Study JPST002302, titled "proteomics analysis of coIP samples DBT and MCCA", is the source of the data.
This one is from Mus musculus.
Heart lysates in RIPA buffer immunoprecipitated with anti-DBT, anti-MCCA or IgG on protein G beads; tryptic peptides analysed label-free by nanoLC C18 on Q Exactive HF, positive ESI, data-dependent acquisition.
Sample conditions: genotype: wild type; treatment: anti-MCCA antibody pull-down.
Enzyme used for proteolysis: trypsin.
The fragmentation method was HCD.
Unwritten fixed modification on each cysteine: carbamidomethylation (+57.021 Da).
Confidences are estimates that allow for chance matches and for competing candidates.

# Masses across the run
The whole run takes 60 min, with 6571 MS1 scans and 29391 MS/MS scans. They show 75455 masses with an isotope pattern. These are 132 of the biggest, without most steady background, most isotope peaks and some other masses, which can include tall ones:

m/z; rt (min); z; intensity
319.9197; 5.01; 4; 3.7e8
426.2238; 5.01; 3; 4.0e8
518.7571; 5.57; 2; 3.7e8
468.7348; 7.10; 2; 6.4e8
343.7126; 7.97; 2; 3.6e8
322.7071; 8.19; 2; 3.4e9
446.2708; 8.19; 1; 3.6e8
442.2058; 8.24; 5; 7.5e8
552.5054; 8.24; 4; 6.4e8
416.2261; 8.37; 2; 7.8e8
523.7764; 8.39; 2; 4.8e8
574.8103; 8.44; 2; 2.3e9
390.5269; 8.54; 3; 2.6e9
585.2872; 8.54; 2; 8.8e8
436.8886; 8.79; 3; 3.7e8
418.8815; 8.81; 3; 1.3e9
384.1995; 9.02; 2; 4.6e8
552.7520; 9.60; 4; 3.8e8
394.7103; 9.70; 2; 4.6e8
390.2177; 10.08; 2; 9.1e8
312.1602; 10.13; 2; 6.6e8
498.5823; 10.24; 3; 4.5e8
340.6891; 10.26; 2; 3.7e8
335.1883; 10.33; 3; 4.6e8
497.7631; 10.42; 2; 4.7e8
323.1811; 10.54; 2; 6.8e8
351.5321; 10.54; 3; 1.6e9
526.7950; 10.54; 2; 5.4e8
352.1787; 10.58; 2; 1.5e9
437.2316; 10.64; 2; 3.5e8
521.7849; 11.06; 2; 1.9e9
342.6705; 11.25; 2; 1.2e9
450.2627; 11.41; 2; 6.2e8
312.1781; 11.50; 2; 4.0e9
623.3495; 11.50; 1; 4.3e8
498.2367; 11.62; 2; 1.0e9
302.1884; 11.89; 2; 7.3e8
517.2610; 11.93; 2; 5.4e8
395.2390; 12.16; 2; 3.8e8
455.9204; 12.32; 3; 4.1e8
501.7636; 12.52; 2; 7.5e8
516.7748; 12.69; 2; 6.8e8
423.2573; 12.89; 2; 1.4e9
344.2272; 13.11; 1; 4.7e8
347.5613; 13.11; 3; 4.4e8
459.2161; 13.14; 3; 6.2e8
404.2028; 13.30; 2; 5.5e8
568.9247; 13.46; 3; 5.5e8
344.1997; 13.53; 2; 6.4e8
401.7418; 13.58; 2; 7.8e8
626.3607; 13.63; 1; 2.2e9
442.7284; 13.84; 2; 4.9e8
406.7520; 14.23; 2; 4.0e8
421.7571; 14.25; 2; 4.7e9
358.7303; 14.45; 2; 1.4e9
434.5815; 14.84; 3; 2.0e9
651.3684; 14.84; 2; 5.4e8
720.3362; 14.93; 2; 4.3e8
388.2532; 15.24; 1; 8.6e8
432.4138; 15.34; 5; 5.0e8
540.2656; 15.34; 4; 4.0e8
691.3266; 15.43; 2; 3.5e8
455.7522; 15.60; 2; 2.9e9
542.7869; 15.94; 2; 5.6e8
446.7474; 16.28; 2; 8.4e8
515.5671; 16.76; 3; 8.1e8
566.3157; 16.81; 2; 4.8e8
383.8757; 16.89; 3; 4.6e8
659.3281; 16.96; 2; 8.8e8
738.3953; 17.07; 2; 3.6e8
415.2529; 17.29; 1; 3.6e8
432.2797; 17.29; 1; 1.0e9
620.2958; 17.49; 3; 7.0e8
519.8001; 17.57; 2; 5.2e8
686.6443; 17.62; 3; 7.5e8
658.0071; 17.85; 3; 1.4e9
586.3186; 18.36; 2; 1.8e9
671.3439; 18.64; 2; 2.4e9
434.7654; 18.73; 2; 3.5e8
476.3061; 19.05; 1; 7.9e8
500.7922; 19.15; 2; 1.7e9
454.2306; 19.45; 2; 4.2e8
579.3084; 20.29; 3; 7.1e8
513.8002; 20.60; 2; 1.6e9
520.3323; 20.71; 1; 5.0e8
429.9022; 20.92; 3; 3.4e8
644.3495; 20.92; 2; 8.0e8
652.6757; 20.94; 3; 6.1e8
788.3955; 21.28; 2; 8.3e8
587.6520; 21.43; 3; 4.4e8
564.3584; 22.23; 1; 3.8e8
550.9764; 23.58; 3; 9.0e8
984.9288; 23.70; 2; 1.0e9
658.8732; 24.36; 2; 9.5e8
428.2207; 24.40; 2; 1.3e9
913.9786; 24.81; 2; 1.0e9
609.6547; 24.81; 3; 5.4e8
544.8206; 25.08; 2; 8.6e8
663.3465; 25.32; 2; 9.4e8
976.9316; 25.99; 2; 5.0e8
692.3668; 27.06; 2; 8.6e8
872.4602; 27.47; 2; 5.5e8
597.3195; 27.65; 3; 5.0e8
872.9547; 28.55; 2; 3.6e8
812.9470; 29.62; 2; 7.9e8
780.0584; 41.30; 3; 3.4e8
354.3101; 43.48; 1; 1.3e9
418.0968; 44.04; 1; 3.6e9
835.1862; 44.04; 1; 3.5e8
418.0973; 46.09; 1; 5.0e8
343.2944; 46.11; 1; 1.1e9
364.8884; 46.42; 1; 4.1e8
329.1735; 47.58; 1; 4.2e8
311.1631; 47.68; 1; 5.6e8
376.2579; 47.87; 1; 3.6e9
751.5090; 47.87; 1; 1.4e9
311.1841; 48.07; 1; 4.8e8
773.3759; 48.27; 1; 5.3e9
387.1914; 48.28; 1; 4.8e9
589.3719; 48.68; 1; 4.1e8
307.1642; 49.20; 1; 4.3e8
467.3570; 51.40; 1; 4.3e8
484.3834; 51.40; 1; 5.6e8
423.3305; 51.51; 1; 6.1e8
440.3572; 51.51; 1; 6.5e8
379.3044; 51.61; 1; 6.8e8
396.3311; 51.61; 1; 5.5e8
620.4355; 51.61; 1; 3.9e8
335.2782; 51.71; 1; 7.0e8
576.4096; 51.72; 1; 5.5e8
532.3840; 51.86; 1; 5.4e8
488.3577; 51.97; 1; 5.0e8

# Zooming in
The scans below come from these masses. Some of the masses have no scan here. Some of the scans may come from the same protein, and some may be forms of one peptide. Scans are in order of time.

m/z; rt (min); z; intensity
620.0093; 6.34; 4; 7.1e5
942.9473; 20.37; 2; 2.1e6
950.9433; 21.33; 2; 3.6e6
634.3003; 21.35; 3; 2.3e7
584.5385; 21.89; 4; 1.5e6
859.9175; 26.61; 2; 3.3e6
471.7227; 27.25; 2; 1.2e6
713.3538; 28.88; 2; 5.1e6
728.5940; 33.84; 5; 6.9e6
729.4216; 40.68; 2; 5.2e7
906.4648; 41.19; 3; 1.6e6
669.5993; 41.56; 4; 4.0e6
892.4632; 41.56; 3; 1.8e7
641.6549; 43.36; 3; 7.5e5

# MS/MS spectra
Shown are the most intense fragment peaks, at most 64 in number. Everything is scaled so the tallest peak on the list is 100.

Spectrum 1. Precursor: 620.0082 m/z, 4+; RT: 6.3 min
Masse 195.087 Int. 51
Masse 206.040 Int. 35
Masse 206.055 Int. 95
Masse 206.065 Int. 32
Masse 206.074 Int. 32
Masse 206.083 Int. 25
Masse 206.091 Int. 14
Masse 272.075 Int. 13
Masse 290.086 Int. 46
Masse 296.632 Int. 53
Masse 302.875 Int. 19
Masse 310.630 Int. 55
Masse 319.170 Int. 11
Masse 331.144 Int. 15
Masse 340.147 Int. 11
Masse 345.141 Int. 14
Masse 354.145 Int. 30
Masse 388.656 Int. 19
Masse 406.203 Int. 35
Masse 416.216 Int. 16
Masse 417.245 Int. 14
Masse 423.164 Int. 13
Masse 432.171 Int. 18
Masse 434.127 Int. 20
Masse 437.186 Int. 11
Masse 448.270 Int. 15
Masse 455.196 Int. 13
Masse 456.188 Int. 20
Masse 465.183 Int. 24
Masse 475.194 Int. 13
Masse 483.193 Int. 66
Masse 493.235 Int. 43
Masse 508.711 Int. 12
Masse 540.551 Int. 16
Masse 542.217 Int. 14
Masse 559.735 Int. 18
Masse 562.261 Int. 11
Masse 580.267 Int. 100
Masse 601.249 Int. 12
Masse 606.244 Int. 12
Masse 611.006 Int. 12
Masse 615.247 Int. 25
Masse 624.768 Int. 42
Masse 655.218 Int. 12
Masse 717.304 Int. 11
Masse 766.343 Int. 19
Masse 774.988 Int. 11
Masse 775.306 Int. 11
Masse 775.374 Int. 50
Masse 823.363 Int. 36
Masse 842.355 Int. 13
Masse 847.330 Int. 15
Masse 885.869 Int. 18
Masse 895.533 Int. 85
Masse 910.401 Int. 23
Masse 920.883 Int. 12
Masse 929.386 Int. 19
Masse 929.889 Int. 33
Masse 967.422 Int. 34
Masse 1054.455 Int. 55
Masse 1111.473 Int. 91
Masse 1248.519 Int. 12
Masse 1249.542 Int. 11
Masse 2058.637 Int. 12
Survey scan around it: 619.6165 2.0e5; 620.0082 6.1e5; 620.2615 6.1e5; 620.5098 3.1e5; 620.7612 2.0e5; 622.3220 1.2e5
Best hit: HGSGSGHSSSYGQHGSGSGWSSSSGR, 0.99
Fragment matches:
- 195.087: b2+
- 310.630: b7++
- 319.170: y3+
- 345.141: b8-H2O++
- 354.145: b8++
- 388.656: b9-H2O++
- 406.203: y4+
- 432.171: b10-H2O++
- 455.196: a6+
- 456.188: b14+++
- 465.183: b6-H2O+
- 475.194: b15+++
- 483.193: b6+
- 493.235: y5+
- 542.217: b12-H2O++
- 562.261: y6-H2O+
- 580.267: y6+
- 606.244: b13-H2O++
- 615.247: b13++
- 624.768: y13++
- 717.304: y15++
- 766.343: y7+
- 775.306: b17-H2O++
- 823.363: y8+
- 842.355: y17++
- 847.330: b19-H2O++
- 885.869: y18++
- 910.401: y9+
- 920.883: y19-NH3++
- 929.386: y19++
- 929.889: y19++ isotope
- 967.422: y10+
- 1054.455: y11+
- 1111.473: y12+
- 1248.519: y13+

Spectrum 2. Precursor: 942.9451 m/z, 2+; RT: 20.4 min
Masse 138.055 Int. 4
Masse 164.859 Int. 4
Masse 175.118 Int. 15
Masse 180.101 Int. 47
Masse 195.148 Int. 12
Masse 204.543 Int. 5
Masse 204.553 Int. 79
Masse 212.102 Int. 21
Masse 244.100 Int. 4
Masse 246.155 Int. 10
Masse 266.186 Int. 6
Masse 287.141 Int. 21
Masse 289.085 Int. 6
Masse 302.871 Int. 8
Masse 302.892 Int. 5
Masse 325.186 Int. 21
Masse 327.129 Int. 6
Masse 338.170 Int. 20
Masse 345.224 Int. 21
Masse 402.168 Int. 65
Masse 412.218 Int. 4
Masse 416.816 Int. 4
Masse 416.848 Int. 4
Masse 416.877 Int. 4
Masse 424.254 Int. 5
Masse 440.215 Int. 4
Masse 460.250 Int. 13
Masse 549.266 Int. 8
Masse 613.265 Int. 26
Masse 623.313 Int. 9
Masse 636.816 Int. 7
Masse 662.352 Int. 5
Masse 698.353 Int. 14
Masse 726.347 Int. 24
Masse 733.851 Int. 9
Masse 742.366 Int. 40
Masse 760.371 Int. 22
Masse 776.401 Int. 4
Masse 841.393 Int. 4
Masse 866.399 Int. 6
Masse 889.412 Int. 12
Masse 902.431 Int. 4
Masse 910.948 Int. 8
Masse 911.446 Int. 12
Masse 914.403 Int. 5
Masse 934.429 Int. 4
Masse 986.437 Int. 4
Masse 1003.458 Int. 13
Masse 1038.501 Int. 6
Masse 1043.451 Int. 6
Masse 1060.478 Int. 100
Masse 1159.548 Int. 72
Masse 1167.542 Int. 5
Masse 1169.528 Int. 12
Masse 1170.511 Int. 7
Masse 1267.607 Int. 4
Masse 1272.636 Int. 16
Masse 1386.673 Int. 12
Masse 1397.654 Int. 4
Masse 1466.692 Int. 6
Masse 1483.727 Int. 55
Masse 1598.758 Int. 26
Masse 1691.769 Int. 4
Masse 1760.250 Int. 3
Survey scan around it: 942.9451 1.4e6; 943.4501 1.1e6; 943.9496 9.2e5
Best hit: (+42.01)-IMDPNIVGNEHYDVAR, 0.90
Fragment matches:
- 175.118: y1+
- 212.102: int(PN)
- 246.155: y2+
- 287.141: b2+
- 325.186: int(PNI)
- 327.129: int(DPN)
- 345.224: y3+
- 402.168: b3+
- 424.254: int(PNIV)
- 440.215: int(DPNI)
- 460.250: y4+
- 613.265: b5+
- 623.313: y5+
- 636.816: y11++
- 698.353: a6+
- 726.347: b6+
- 733.851: y13-NH3++
- 742.366: y13++
- 760.371: y6+
- 889.412: y7+
- 934.429: p-NH3++
- 986.437: y8-NH3+
- 1003.458: y8+
- 1043.451: y9-NH3+
- 1060.478: y9+
- 1159.548: y10+
- 1272.636: y11+
- 1386.673: y12+
- 1466.692: y13-NH3+
- 1483.727: y13+
- 1598.758: y14+

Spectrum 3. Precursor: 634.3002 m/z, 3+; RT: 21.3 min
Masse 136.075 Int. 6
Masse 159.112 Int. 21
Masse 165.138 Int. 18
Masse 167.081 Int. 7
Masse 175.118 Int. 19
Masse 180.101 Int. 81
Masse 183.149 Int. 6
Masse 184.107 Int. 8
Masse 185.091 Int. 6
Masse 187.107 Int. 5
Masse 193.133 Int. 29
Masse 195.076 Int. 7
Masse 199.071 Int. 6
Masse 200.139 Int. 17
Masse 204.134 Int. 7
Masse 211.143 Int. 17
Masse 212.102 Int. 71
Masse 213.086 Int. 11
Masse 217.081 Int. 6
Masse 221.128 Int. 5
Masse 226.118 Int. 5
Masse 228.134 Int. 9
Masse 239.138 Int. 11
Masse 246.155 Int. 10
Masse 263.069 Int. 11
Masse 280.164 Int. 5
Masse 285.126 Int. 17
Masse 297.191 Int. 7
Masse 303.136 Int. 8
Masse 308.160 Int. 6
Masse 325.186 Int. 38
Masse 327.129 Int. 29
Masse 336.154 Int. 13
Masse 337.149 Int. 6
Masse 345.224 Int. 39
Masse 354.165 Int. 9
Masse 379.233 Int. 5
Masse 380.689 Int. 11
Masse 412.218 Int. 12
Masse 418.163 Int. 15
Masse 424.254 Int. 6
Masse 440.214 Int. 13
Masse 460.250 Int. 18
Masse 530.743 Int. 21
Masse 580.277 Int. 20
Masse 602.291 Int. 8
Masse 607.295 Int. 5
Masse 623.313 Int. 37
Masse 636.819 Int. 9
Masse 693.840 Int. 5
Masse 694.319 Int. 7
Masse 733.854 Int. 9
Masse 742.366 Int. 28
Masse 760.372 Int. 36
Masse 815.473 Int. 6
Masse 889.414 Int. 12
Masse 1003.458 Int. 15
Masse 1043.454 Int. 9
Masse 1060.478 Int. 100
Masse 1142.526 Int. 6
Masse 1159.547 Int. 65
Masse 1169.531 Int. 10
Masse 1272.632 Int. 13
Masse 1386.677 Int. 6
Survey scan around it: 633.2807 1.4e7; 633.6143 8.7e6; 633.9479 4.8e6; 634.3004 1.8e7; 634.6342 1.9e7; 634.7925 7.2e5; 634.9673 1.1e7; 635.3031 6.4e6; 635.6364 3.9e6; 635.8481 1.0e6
Compared with scan 2, this peptide measures about 16.00 Da heavier. Shared peaks include scan 2's y7+, y8+, y9+, y10+, y11+, y11++, y12+ and y13++. Moved by the same mass: scan 2's b2+ to 303.136, b3+ to 418.163.
Best hit: (+42.01)-IM(+15.99)DPNIVGNEHYDVAR, 0.90
Fragment matches:
- 136.075: immonium Y
- 175.118: y1+
- 184.107: int(PN-CO)
- 185.091: int(DP-CO)
- 200.139: int(NI-CO)
- 212.102: int(PN)
- 213.086: int(DP)
- 228.134: int(NI)
- 239.138: b2-CH4SO+
- 246.155: y2+
- 263.069: int(M(+15.99)D)
- 285.126: b2-H2O+
- 303.136: b2+
- 325.186: int(PNI)
- 327.129: int(DPN)
- 345.224: y3+
- 354.165: b3-CH4SO+
- 380.689: y6++
- 418.163: b3+
- 424.254: int(PNIV)
- 440.214: int(DPNI)
- 460.250: y4+
- 530.743: y9++
- 580.277: y10++
- 623.313: y5+
- 636.819: y11++
- 693.840: y12++
- 733.854: y13-NH3++
- 742.366: y13++
- 760.372: y6+
- 889.414: y7+
- 1003.458: y8+
- 1043.454: y9-NH3+
- 1060.478: y9+
- 1142.526: y10-NH3+
- 1159.547: y10+
- 1272.632: y11+
- 1386.677: y12+

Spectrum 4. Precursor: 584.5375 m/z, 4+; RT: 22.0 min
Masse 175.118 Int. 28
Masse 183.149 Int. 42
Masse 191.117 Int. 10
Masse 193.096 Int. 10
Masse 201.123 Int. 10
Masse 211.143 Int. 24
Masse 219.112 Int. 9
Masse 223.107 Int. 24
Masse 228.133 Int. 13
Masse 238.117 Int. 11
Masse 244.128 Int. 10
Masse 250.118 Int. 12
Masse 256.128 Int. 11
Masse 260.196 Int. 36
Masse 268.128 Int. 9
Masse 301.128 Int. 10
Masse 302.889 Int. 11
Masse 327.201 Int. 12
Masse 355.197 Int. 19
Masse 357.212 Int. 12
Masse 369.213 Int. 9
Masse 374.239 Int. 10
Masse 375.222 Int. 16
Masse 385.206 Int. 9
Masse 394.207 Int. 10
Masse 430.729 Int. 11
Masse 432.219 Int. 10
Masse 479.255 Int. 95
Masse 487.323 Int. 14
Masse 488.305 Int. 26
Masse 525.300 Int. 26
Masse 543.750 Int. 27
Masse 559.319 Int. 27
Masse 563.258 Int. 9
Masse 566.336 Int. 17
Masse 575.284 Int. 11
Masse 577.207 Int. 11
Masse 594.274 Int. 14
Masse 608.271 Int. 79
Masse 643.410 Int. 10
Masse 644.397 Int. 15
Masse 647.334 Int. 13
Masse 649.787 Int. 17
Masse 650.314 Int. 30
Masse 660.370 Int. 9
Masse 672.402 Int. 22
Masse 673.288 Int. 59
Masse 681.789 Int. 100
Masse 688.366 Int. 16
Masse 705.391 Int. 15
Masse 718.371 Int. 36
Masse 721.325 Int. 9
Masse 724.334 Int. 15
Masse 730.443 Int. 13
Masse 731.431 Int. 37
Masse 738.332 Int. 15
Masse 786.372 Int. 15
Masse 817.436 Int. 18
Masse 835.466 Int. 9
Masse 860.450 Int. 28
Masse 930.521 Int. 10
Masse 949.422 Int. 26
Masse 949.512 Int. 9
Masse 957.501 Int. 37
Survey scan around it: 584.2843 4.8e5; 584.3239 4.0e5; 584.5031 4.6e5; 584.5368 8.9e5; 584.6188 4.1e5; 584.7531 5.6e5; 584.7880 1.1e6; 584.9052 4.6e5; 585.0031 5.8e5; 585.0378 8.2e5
Best hit: TREGNDLYHEM(+15.99)IESGVIN(+0.98)LK, 0.65; alternatively TREGNDLYHEM(+15.99)IESGVINLK as its M+1 isotope, 0.25
Either deamidation, or the instrument picked a heavier isotope.
Fragment matches (top candidate):
- 244.128: int(SGV)
- 260.196: y2+
- 357.212: y7-H2O++
- 375.222: y3+
- 385.206: int(GVIN(+0.98))
- 488.305: y4+
- 543.750: b9++
- 577.207: int(YHEM(+15.99))
- 608.271: b10++
- 644.397: y6+
- 650.314: y17+++
- 673.288: b6+
- 681.789: b11++
- 731.431: y7+
- 738.332: b12++
- 786.372: b7+

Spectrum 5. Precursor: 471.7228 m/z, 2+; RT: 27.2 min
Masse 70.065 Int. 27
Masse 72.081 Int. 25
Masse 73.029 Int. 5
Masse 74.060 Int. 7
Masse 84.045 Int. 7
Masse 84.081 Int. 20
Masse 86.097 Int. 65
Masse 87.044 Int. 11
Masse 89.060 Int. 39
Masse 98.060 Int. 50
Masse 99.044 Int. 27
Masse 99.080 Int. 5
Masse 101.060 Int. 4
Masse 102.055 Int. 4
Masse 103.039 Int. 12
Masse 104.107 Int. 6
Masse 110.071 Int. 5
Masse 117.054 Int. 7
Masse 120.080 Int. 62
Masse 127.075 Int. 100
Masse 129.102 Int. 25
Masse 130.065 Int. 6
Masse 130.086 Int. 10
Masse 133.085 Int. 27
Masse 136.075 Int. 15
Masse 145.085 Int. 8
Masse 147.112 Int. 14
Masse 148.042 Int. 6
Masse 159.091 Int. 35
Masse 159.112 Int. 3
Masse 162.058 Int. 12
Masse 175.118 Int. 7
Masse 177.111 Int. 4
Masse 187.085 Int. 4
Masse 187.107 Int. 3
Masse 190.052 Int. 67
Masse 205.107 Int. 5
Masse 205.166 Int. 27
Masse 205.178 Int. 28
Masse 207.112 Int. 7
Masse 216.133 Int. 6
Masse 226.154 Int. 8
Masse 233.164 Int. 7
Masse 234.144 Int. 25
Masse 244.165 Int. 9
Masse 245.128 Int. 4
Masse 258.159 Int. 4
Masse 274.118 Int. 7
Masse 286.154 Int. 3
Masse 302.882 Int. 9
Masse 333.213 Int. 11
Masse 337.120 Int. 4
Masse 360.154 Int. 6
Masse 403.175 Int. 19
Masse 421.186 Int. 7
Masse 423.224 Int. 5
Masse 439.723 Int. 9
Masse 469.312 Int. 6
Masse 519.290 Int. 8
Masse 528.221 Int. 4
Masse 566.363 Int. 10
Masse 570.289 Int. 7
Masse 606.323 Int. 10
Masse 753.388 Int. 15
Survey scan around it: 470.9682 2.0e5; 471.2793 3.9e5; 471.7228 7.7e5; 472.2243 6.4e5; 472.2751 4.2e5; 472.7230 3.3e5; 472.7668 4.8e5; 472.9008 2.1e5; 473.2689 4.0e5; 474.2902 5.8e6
Best hit: (+42.01)-M(+15.99)FSWVSK, 0.99
Fragment matches:
- 72.081: immonium V
- 84.081: immonium K-NH3
- 120.080: immonium F
- 129.102: y1-H2O+
- 130.086: y1-NH3+
- 147.112: y1+
- 159.091: immonium W
- 162.058: a1+
- 190.052: b1+
- 216.133: y2-H2O+
- 234.144: y2+
- 333.213: y3+
- 337.120: b2+
- 360.154: b3-CH4SO+
- 403.175: int(FSW-H2O)
- 421.186: int(FSW)
- 439.723: p-CH4SO++
- 519.290: y4+
- 606.323: y5+
- 753.388: y6+

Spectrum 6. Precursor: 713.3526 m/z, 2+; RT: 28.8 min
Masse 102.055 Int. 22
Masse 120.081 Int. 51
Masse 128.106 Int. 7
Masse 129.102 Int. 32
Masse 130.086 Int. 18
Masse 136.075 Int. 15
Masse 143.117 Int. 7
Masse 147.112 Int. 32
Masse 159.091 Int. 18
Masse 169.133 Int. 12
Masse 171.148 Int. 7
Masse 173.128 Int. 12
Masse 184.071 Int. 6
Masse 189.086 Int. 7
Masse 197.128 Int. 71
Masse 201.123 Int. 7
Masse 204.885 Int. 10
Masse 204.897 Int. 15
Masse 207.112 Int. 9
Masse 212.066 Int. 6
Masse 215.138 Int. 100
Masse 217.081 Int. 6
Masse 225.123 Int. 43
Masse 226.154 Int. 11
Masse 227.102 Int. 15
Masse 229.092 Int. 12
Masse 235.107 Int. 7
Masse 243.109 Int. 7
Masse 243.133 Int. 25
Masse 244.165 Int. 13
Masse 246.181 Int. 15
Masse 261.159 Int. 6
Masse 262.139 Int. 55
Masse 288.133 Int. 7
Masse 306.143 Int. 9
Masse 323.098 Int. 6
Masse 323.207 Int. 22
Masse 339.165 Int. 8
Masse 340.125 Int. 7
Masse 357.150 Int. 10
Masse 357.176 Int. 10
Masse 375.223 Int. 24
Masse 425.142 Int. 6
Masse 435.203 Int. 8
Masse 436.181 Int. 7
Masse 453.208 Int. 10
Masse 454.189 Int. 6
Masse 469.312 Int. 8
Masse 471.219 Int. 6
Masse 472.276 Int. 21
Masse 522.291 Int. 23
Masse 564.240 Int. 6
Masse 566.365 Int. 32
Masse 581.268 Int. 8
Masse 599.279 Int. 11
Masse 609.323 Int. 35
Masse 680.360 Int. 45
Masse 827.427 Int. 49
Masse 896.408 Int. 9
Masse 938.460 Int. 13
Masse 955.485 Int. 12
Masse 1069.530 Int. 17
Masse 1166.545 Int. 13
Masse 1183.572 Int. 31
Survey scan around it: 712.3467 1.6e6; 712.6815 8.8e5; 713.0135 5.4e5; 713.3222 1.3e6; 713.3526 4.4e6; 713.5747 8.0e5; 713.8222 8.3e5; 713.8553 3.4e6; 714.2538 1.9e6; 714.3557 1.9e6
Best hit: (+27.99)-TLNNQFASFIDK, 0.60; alternatively T(+27.99)LNNQFASFIDK, 0.10
Same sequence; the site is what is uncertain.
Fragment matches (top candidate):
- 102.055: a1+
- 120.081: immonium F
- 129.102: y1-H2O+
- 130.086: y1-NH3+
- 147.112: y1+
- 207.112: int(SF-CO)
- 215.138: a2+
- 225.123: b2-H2O+
- 229.092: int(NN)
- 235.107: int(SF)
- 243.109: int(NQ)
- 243.133: b2+
- 261.159: int(FI)
- 262.139: y2+
- 288.133: int(FAS-H2O)
- 306.143: int(FAS)
- 339.165: b3-H2O+
- 357.150: int(NNQ)
- 357.176: b3+
- 375.223: y3+
- 453.208: b4-H2O+
- 454.189: b4-NH3+
- 471.219: b4+
- 522.291: y4+
- 581.268: b5-H2O+
- 599.279: b5+
- 609.323: y5+
- 680.360: y6+
- 827.427: y7+
- 938.460: y8-NH3+
- 955.485: y8+
- 1069.530: y9+
- 1166.545: y10-NH3+
- 1183.572: y10+

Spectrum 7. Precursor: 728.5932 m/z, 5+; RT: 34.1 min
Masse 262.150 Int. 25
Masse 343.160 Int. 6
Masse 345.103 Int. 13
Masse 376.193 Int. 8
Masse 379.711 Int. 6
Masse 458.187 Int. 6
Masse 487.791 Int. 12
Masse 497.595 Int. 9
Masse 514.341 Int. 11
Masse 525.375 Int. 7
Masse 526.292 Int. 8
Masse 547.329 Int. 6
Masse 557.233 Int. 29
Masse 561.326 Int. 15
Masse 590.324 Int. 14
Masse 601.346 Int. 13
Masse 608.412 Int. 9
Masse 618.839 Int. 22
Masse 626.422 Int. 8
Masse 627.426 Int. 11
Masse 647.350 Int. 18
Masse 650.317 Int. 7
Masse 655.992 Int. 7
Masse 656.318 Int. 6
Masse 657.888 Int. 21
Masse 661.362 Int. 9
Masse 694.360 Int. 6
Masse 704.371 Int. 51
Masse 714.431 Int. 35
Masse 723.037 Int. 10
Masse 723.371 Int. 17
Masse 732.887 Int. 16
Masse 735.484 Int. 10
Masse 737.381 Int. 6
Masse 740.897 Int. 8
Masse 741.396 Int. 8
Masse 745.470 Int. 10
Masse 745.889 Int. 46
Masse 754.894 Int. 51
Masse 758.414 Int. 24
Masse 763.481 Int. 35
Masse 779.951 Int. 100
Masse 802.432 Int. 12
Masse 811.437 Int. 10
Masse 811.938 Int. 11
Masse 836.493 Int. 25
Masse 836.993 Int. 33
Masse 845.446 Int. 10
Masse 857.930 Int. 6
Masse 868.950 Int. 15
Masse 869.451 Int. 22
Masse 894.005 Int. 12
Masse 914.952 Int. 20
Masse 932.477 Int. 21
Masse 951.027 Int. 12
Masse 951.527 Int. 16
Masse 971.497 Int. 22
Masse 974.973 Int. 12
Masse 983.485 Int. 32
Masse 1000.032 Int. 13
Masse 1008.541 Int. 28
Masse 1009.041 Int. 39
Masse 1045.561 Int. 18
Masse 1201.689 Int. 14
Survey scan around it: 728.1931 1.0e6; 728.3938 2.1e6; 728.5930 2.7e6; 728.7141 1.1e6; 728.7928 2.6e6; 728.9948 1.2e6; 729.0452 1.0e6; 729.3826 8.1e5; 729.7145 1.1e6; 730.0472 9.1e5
Best hit: DPMNRMEIFRLNTIPLFVQLLYSSVENIQR as its M+2 isotope, 0.50
Fragment matches:
- 379.711: y6++
- 661.362: y11++
- 741.396: y6-NH3+
- 758.414: y6+
- 845.446: y7+
- 857.930: b14-NH3++
- 914.952: b15++
- 932.477: y8+
- 971.497: b16++
- 1008.541: y25+++

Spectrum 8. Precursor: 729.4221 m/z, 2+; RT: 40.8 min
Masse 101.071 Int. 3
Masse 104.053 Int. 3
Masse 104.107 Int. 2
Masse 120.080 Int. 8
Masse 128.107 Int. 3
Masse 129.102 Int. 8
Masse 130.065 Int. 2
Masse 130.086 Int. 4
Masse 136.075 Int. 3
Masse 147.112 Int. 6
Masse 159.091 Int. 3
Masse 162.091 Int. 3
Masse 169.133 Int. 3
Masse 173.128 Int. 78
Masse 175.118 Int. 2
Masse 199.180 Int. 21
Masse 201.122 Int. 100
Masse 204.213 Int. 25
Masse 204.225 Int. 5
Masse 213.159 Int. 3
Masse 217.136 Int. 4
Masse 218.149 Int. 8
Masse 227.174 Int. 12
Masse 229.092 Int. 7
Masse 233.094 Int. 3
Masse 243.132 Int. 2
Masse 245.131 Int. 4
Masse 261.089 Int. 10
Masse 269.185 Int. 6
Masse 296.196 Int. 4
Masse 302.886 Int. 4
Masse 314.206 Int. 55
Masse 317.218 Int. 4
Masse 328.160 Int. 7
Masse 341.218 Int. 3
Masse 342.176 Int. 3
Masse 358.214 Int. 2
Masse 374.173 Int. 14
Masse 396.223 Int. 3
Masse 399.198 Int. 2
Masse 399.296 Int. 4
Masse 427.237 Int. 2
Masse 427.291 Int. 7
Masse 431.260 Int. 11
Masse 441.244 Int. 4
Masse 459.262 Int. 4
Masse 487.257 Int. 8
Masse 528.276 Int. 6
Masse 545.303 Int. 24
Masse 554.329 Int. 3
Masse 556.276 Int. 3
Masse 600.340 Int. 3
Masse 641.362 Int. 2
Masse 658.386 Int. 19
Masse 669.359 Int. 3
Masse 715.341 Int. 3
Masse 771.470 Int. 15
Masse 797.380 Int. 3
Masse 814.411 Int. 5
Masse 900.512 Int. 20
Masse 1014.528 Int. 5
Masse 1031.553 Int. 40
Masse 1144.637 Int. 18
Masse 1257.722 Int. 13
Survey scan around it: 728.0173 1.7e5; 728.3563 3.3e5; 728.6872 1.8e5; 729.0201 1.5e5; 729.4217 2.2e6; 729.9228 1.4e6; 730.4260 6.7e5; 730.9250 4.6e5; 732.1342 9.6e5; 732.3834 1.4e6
Best hit: TVLIMELINNVAK, 0.99
Fragment matches:
- 104.053: immonium M
- 129.102: y1-H2O+
- 130.086: y1-NH3+
- 147.112: y1+
- 173.128: a2+
- 199.180: int(LI-CO)
- 201.122: b2+
- 213.159: int(VL)
- 217.136: int(IM-CO)
- 218.149: y2+
- 227.174: int(LI)
- 229.092: int(NN)
- 233.094: int(ME-CO)
- 243.132: int(EL)
- 245.131: int(IM)
- 261.089: int(ME)
- 296.196: b3-H2O+
- 314.206: b3+
- 317.218: y3+
- 328.160: int(NNV)
- 341.218: int(LIN)
- 342.176: int(INN)
- 358.214: int(LIM)
- 374.173: int(IME)
- 399.198: int(NNVA)
- 399.296: a4+
- 427.291: b4+
- 431.260: y4+
- 441.244: int(INNV)
- 487.257: int(LIME)
- 528.276: y5-NH3+
- 545.303: y5+
- 641.362: y6-NH3+
- 658.386: y6+
- 669.359: b6-H2O+
- 771.470: y7+
- 900.512: y8+
- 1014.528: y9-NH3+
- 1031.553: y9+
- 1144.637: y10+
- 1257.722: y11+

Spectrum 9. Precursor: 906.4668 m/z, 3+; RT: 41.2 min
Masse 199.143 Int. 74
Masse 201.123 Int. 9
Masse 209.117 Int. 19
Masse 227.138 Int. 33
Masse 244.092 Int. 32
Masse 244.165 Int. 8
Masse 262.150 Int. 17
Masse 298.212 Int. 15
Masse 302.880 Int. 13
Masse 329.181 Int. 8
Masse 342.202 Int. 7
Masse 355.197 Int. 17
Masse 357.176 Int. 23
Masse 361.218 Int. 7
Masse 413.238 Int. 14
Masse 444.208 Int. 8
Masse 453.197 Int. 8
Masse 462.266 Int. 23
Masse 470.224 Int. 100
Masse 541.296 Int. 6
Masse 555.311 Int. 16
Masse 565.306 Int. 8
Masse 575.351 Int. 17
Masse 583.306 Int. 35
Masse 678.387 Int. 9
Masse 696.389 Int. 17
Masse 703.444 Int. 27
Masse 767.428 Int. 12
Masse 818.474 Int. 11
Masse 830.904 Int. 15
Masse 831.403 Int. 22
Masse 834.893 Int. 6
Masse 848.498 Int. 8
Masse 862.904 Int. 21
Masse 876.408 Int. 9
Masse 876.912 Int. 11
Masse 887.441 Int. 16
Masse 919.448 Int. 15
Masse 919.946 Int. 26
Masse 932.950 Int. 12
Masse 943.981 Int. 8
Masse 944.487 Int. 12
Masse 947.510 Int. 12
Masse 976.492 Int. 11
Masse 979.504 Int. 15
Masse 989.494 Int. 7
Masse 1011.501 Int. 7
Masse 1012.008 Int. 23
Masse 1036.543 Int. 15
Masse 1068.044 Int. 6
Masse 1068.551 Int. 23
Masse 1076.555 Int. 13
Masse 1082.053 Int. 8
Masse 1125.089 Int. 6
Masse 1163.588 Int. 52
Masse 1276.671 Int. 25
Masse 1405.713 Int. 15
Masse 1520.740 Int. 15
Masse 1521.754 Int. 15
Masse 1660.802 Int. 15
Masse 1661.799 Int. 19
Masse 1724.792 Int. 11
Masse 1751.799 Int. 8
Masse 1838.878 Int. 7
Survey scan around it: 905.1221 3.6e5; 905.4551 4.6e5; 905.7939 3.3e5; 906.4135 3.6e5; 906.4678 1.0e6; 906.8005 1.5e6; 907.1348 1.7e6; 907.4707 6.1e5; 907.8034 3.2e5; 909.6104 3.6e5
Best hit: (+26.02)-SLQDIIAILGM(+15.99)DELSEEDKLTVSR, 0.90
Fragment matches:
- 199.143: a2+
- 201.123: int(LS)
- 227.138: b2+
- 244.092: int(QD)
- 262.150: y2+
- 298.212: int(IIA)
- 342.202: int(DII)
- 355.197: b3+
- 357.176: int(LQD)
- 361.218: y3+
- 413.238: int(DIIA)
- 453.197: b4-NH3+
- 462.266: y4+
- 470.224: b4+
- 555.311: a5+
- 575.351: y5+
- 583.306: b5+
- 678.387: b6-H2O+
- 696.389: b6+
- 703.444: y6+
- 767.428: b7+
- 818.474: y7+
- 830.904: y15-CH4SO++
- 831.403: y15-CH4SO++ isotope
- 862.904: y15++
- 887.441: y16-CH4SO++
- 919.448: y16++
- 919.946: y16++ isotope
- 947.510: y8+
- 979.504: y18-CH4SO++
- 1011.501: y18++
- 1068.044: y19++
- 1076.555: y9+
- 1163.588: y10+
- 1276.671: y11+
- 1405.713: y12+
- 1520.740: y13+
- 1521.754: y13+ isotope
- 1660.802: y15-CH4SO+
- 1661.799: y15-CH4SO+ isotope
- 1724.792: y15+

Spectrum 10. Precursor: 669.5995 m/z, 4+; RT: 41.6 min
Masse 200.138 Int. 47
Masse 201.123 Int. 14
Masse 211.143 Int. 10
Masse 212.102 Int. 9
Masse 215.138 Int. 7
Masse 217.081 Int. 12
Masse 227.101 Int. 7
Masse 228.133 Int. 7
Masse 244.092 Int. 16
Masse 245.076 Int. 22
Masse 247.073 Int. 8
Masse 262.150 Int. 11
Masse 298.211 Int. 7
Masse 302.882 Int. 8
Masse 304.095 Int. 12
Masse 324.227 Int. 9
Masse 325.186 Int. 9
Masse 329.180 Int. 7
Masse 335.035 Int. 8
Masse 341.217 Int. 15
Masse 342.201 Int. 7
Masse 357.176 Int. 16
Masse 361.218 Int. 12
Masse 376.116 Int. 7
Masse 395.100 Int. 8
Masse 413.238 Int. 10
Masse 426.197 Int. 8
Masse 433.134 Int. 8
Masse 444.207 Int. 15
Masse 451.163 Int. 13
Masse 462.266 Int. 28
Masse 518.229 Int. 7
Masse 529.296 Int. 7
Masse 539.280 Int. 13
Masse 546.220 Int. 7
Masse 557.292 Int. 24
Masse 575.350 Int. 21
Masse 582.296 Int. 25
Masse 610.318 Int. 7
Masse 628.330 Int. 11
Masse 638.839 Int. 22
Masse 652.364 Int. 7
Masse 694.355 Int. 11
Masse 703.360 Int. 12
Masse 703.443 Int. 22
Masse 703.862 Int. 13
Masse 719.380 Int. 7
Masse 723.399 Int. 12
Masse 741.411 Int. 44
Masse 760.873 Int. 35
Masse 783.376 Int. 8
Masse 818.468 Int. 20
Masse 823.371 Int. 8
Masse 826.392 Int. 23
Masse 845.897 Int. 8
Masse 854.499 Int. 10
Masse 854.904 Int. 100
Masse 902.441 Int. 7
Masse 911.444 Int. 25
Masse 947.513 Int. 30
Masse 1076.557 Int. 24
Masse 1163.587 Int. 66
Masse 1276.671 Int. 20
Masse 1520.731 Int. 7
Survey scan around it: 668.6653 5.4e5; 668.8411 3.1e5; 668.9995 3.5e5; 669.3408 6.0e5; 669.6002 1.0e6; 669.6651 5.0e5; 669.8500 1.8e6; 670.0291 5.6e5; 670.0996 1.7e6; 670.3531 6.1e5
Against scan 9, this peptide measures about 42.01 Da lighter. The peaks in common include that scan's y5+, y6+, y7+, y8+, y9+, y10+, y11+ and y13+.
Best hit: SLQDIIAILGMDELSEEDKLTVSR, 0.99
Fragment matches:
- 201.123: b2+
- 215.138: int(LT)
- 217.081: int(SE)
- 244.092: int(QD)
- 245.076: int(DE)
- 247.073: int(MD)
- 262.150: y2+
- 298.211: int(IIA)
- 304.095: int(GMD)
- 329.180: b3+
- 342.201: int(DII)
- 357.176: int(LQD)
- 361.218: y3+
- 376.116: int(MDE)
- 413.238: int(DIIA)
- 426.197: b4-H2O+
- 433.134: int(GMDE)
- 444.207: b4+
- 462.266: y4+
- 529.296: a5+
- 539.280: b5-H2O+
- 557.292: b5+
- 575.350: y5+
- 582.296: y10++
- 638.839: y11++
- 652.364: b6-H2O+
- 694.355: y12-H2O++
- 703.360: y12++
- 703.443: y6+
- 703.862: y12++ isotope
- 723.399: b7-H2O+
- 741.411: b7+
- 760.873: y13++
- 818.468: y7+
- 826.392: y14++
- 845.897: y15-H2O++
- 854.499: b8+
- 854.904: y15++
- 902.441: y16-H2O++
- 911.444: y16++
- 947.513: y8+
- 1076.557: y9+
- 1163.587: y10+
- 1276.671: y11+
- 1520.731: y13+

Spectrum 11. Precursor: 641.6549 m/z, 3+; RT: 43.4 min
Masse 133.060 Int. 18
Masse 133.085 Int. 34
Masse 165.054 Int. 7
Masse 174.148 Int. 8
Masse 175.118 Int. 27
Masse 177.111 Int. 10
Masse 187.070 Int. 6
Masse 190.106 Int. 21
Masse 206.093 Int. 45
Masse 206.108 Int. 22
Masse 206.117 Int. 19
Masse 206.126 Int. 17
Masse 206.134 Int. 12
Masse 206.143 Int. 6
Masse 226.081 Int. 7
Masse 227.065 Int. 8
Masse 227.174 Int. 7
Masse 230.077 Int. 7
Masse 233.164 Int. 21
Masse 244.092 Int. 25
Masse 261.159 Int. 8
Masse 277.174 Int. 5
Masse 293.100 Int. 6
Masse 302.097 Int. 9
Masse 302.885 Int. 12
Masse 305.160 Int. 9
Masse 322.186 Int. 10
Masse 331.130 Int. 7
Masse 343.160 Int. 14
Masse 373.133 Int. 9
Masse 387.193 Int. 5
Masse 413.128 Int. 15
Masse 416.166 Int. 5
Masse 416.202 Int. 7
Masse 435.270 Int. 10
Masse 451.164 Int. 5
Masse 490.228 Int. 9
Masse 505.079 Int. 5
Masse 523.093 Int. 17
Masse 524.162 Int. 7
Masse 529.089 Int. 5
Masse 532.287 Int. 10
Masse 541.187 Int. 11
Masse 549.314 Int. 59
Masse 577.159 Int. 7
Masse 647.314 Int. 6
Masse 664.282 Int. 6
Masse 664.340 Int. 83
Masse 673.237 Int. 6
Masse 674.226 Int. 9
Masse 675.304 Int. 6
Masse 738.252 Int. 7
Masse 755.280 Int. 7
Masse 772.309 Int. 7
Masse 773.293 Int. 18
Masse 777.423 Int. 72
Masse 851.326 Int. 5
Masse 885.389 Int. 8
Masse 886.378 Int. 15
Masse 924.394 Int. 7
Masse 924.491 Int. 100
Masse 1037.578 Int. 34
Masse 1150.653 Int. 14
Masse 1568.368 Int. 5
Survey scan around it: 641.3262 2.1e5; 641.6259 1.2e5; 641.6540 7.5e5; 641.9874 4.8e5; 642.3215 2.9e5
Best hit: DQEGQ(+0.98)DVLLFIDNIFR, 0.90
Fragment matches:
- 175.118: y1+
- 187.070: int(EG)
- 226.081: b2-H2O+
- 227.065: b2-NH3+
- 227.174: int(LL)
- 230.077: int(DN)
- 233.164: int(LF-CO)
- 244.092: b2+
- 261.159: int(LF)
- 302.097: int(GQ(+0.98)D)
- 305.160: y2-NH3+
- 322.186: y2+
- 343.160: int(IDN)
- 373.133: b3+
- 413.128: b4-NH3+
- 435.270: y3+
- 490.228: int(FIDN)
- 532.287: y4-NH3+
- 541.187: b5-H2O+
- 549.314: y4+
- 647.314: y5-NH3+
- 664.340: y5+
- 674.226: b6+
- 755.280: b7-H2O+
- 773.293: b7+
- 777.423: y6+
- 886.378: b8+
- 924.491: y7+
- 1037.578: y8+
- 1150.653: y9+

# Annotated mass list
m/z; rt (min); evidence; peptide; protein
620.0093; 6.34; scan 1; HGSGSGHSSSYGQHGSGSGWSSSSGR; HRNR of Homo sapiens, a contaminant
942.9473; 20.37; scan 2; (+42.01)-IMDPNIVGNEHYDVAR; Atp5f1b
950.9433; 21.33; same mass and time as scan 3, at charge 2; (+42.01)-IM(+15.99)DPNIVGNEHYDVAR; Atp5f1b
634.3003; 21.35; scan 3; (+42.01)-IM(+15.99)DPNIVGNEHYDVAR; Atp5f1b
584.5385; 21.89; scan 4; TREGNDLYHEM(+15.99)IESGVIN(+0.98)LK (uncertain); Atp5f1b
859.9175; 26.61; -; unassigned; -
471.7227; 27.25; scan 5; (+42.01)-M(+15.99)FSWVSK; Ehd1
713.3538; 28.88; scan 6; (+27.99)-TLNNQFASFIDK (uncertain); -
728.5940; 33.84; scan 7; DPMNRMEIFRLNTIPLFVQLLYSSVENIQR as its M+2 isotope (uncertain); Jup, if the peptide is right
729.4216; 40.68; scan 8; TVLIMELINNVAK; Atp5f1b
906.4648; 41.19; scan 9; (+26.02)-SLQDIIAILGM(+15.99)DELSEEDKLTVSR; Atp5f1b
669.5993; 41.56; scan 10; SLQDIIAILGMDELSEEDKLTVSR; Atp5f1b
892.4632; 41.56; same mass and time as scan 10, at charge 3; SLQDIIAILGMDELSEEDKLTVSR; Atp5f1b
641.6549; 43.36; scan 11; DQEGQ(+0.98)DVLLFIDNIFR; Atp5f1b

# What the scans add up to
- Scans 2, 3, 4, 8, 9, 10 and 11: 5 peptides of ATP synthase F(1) complex catalytic subunit beta, mitochondrial (Atp5f1b, P56480). These scans cover residues 213-225, 240-259, 295-310, 407-422 and 433-456 of its 529 residues.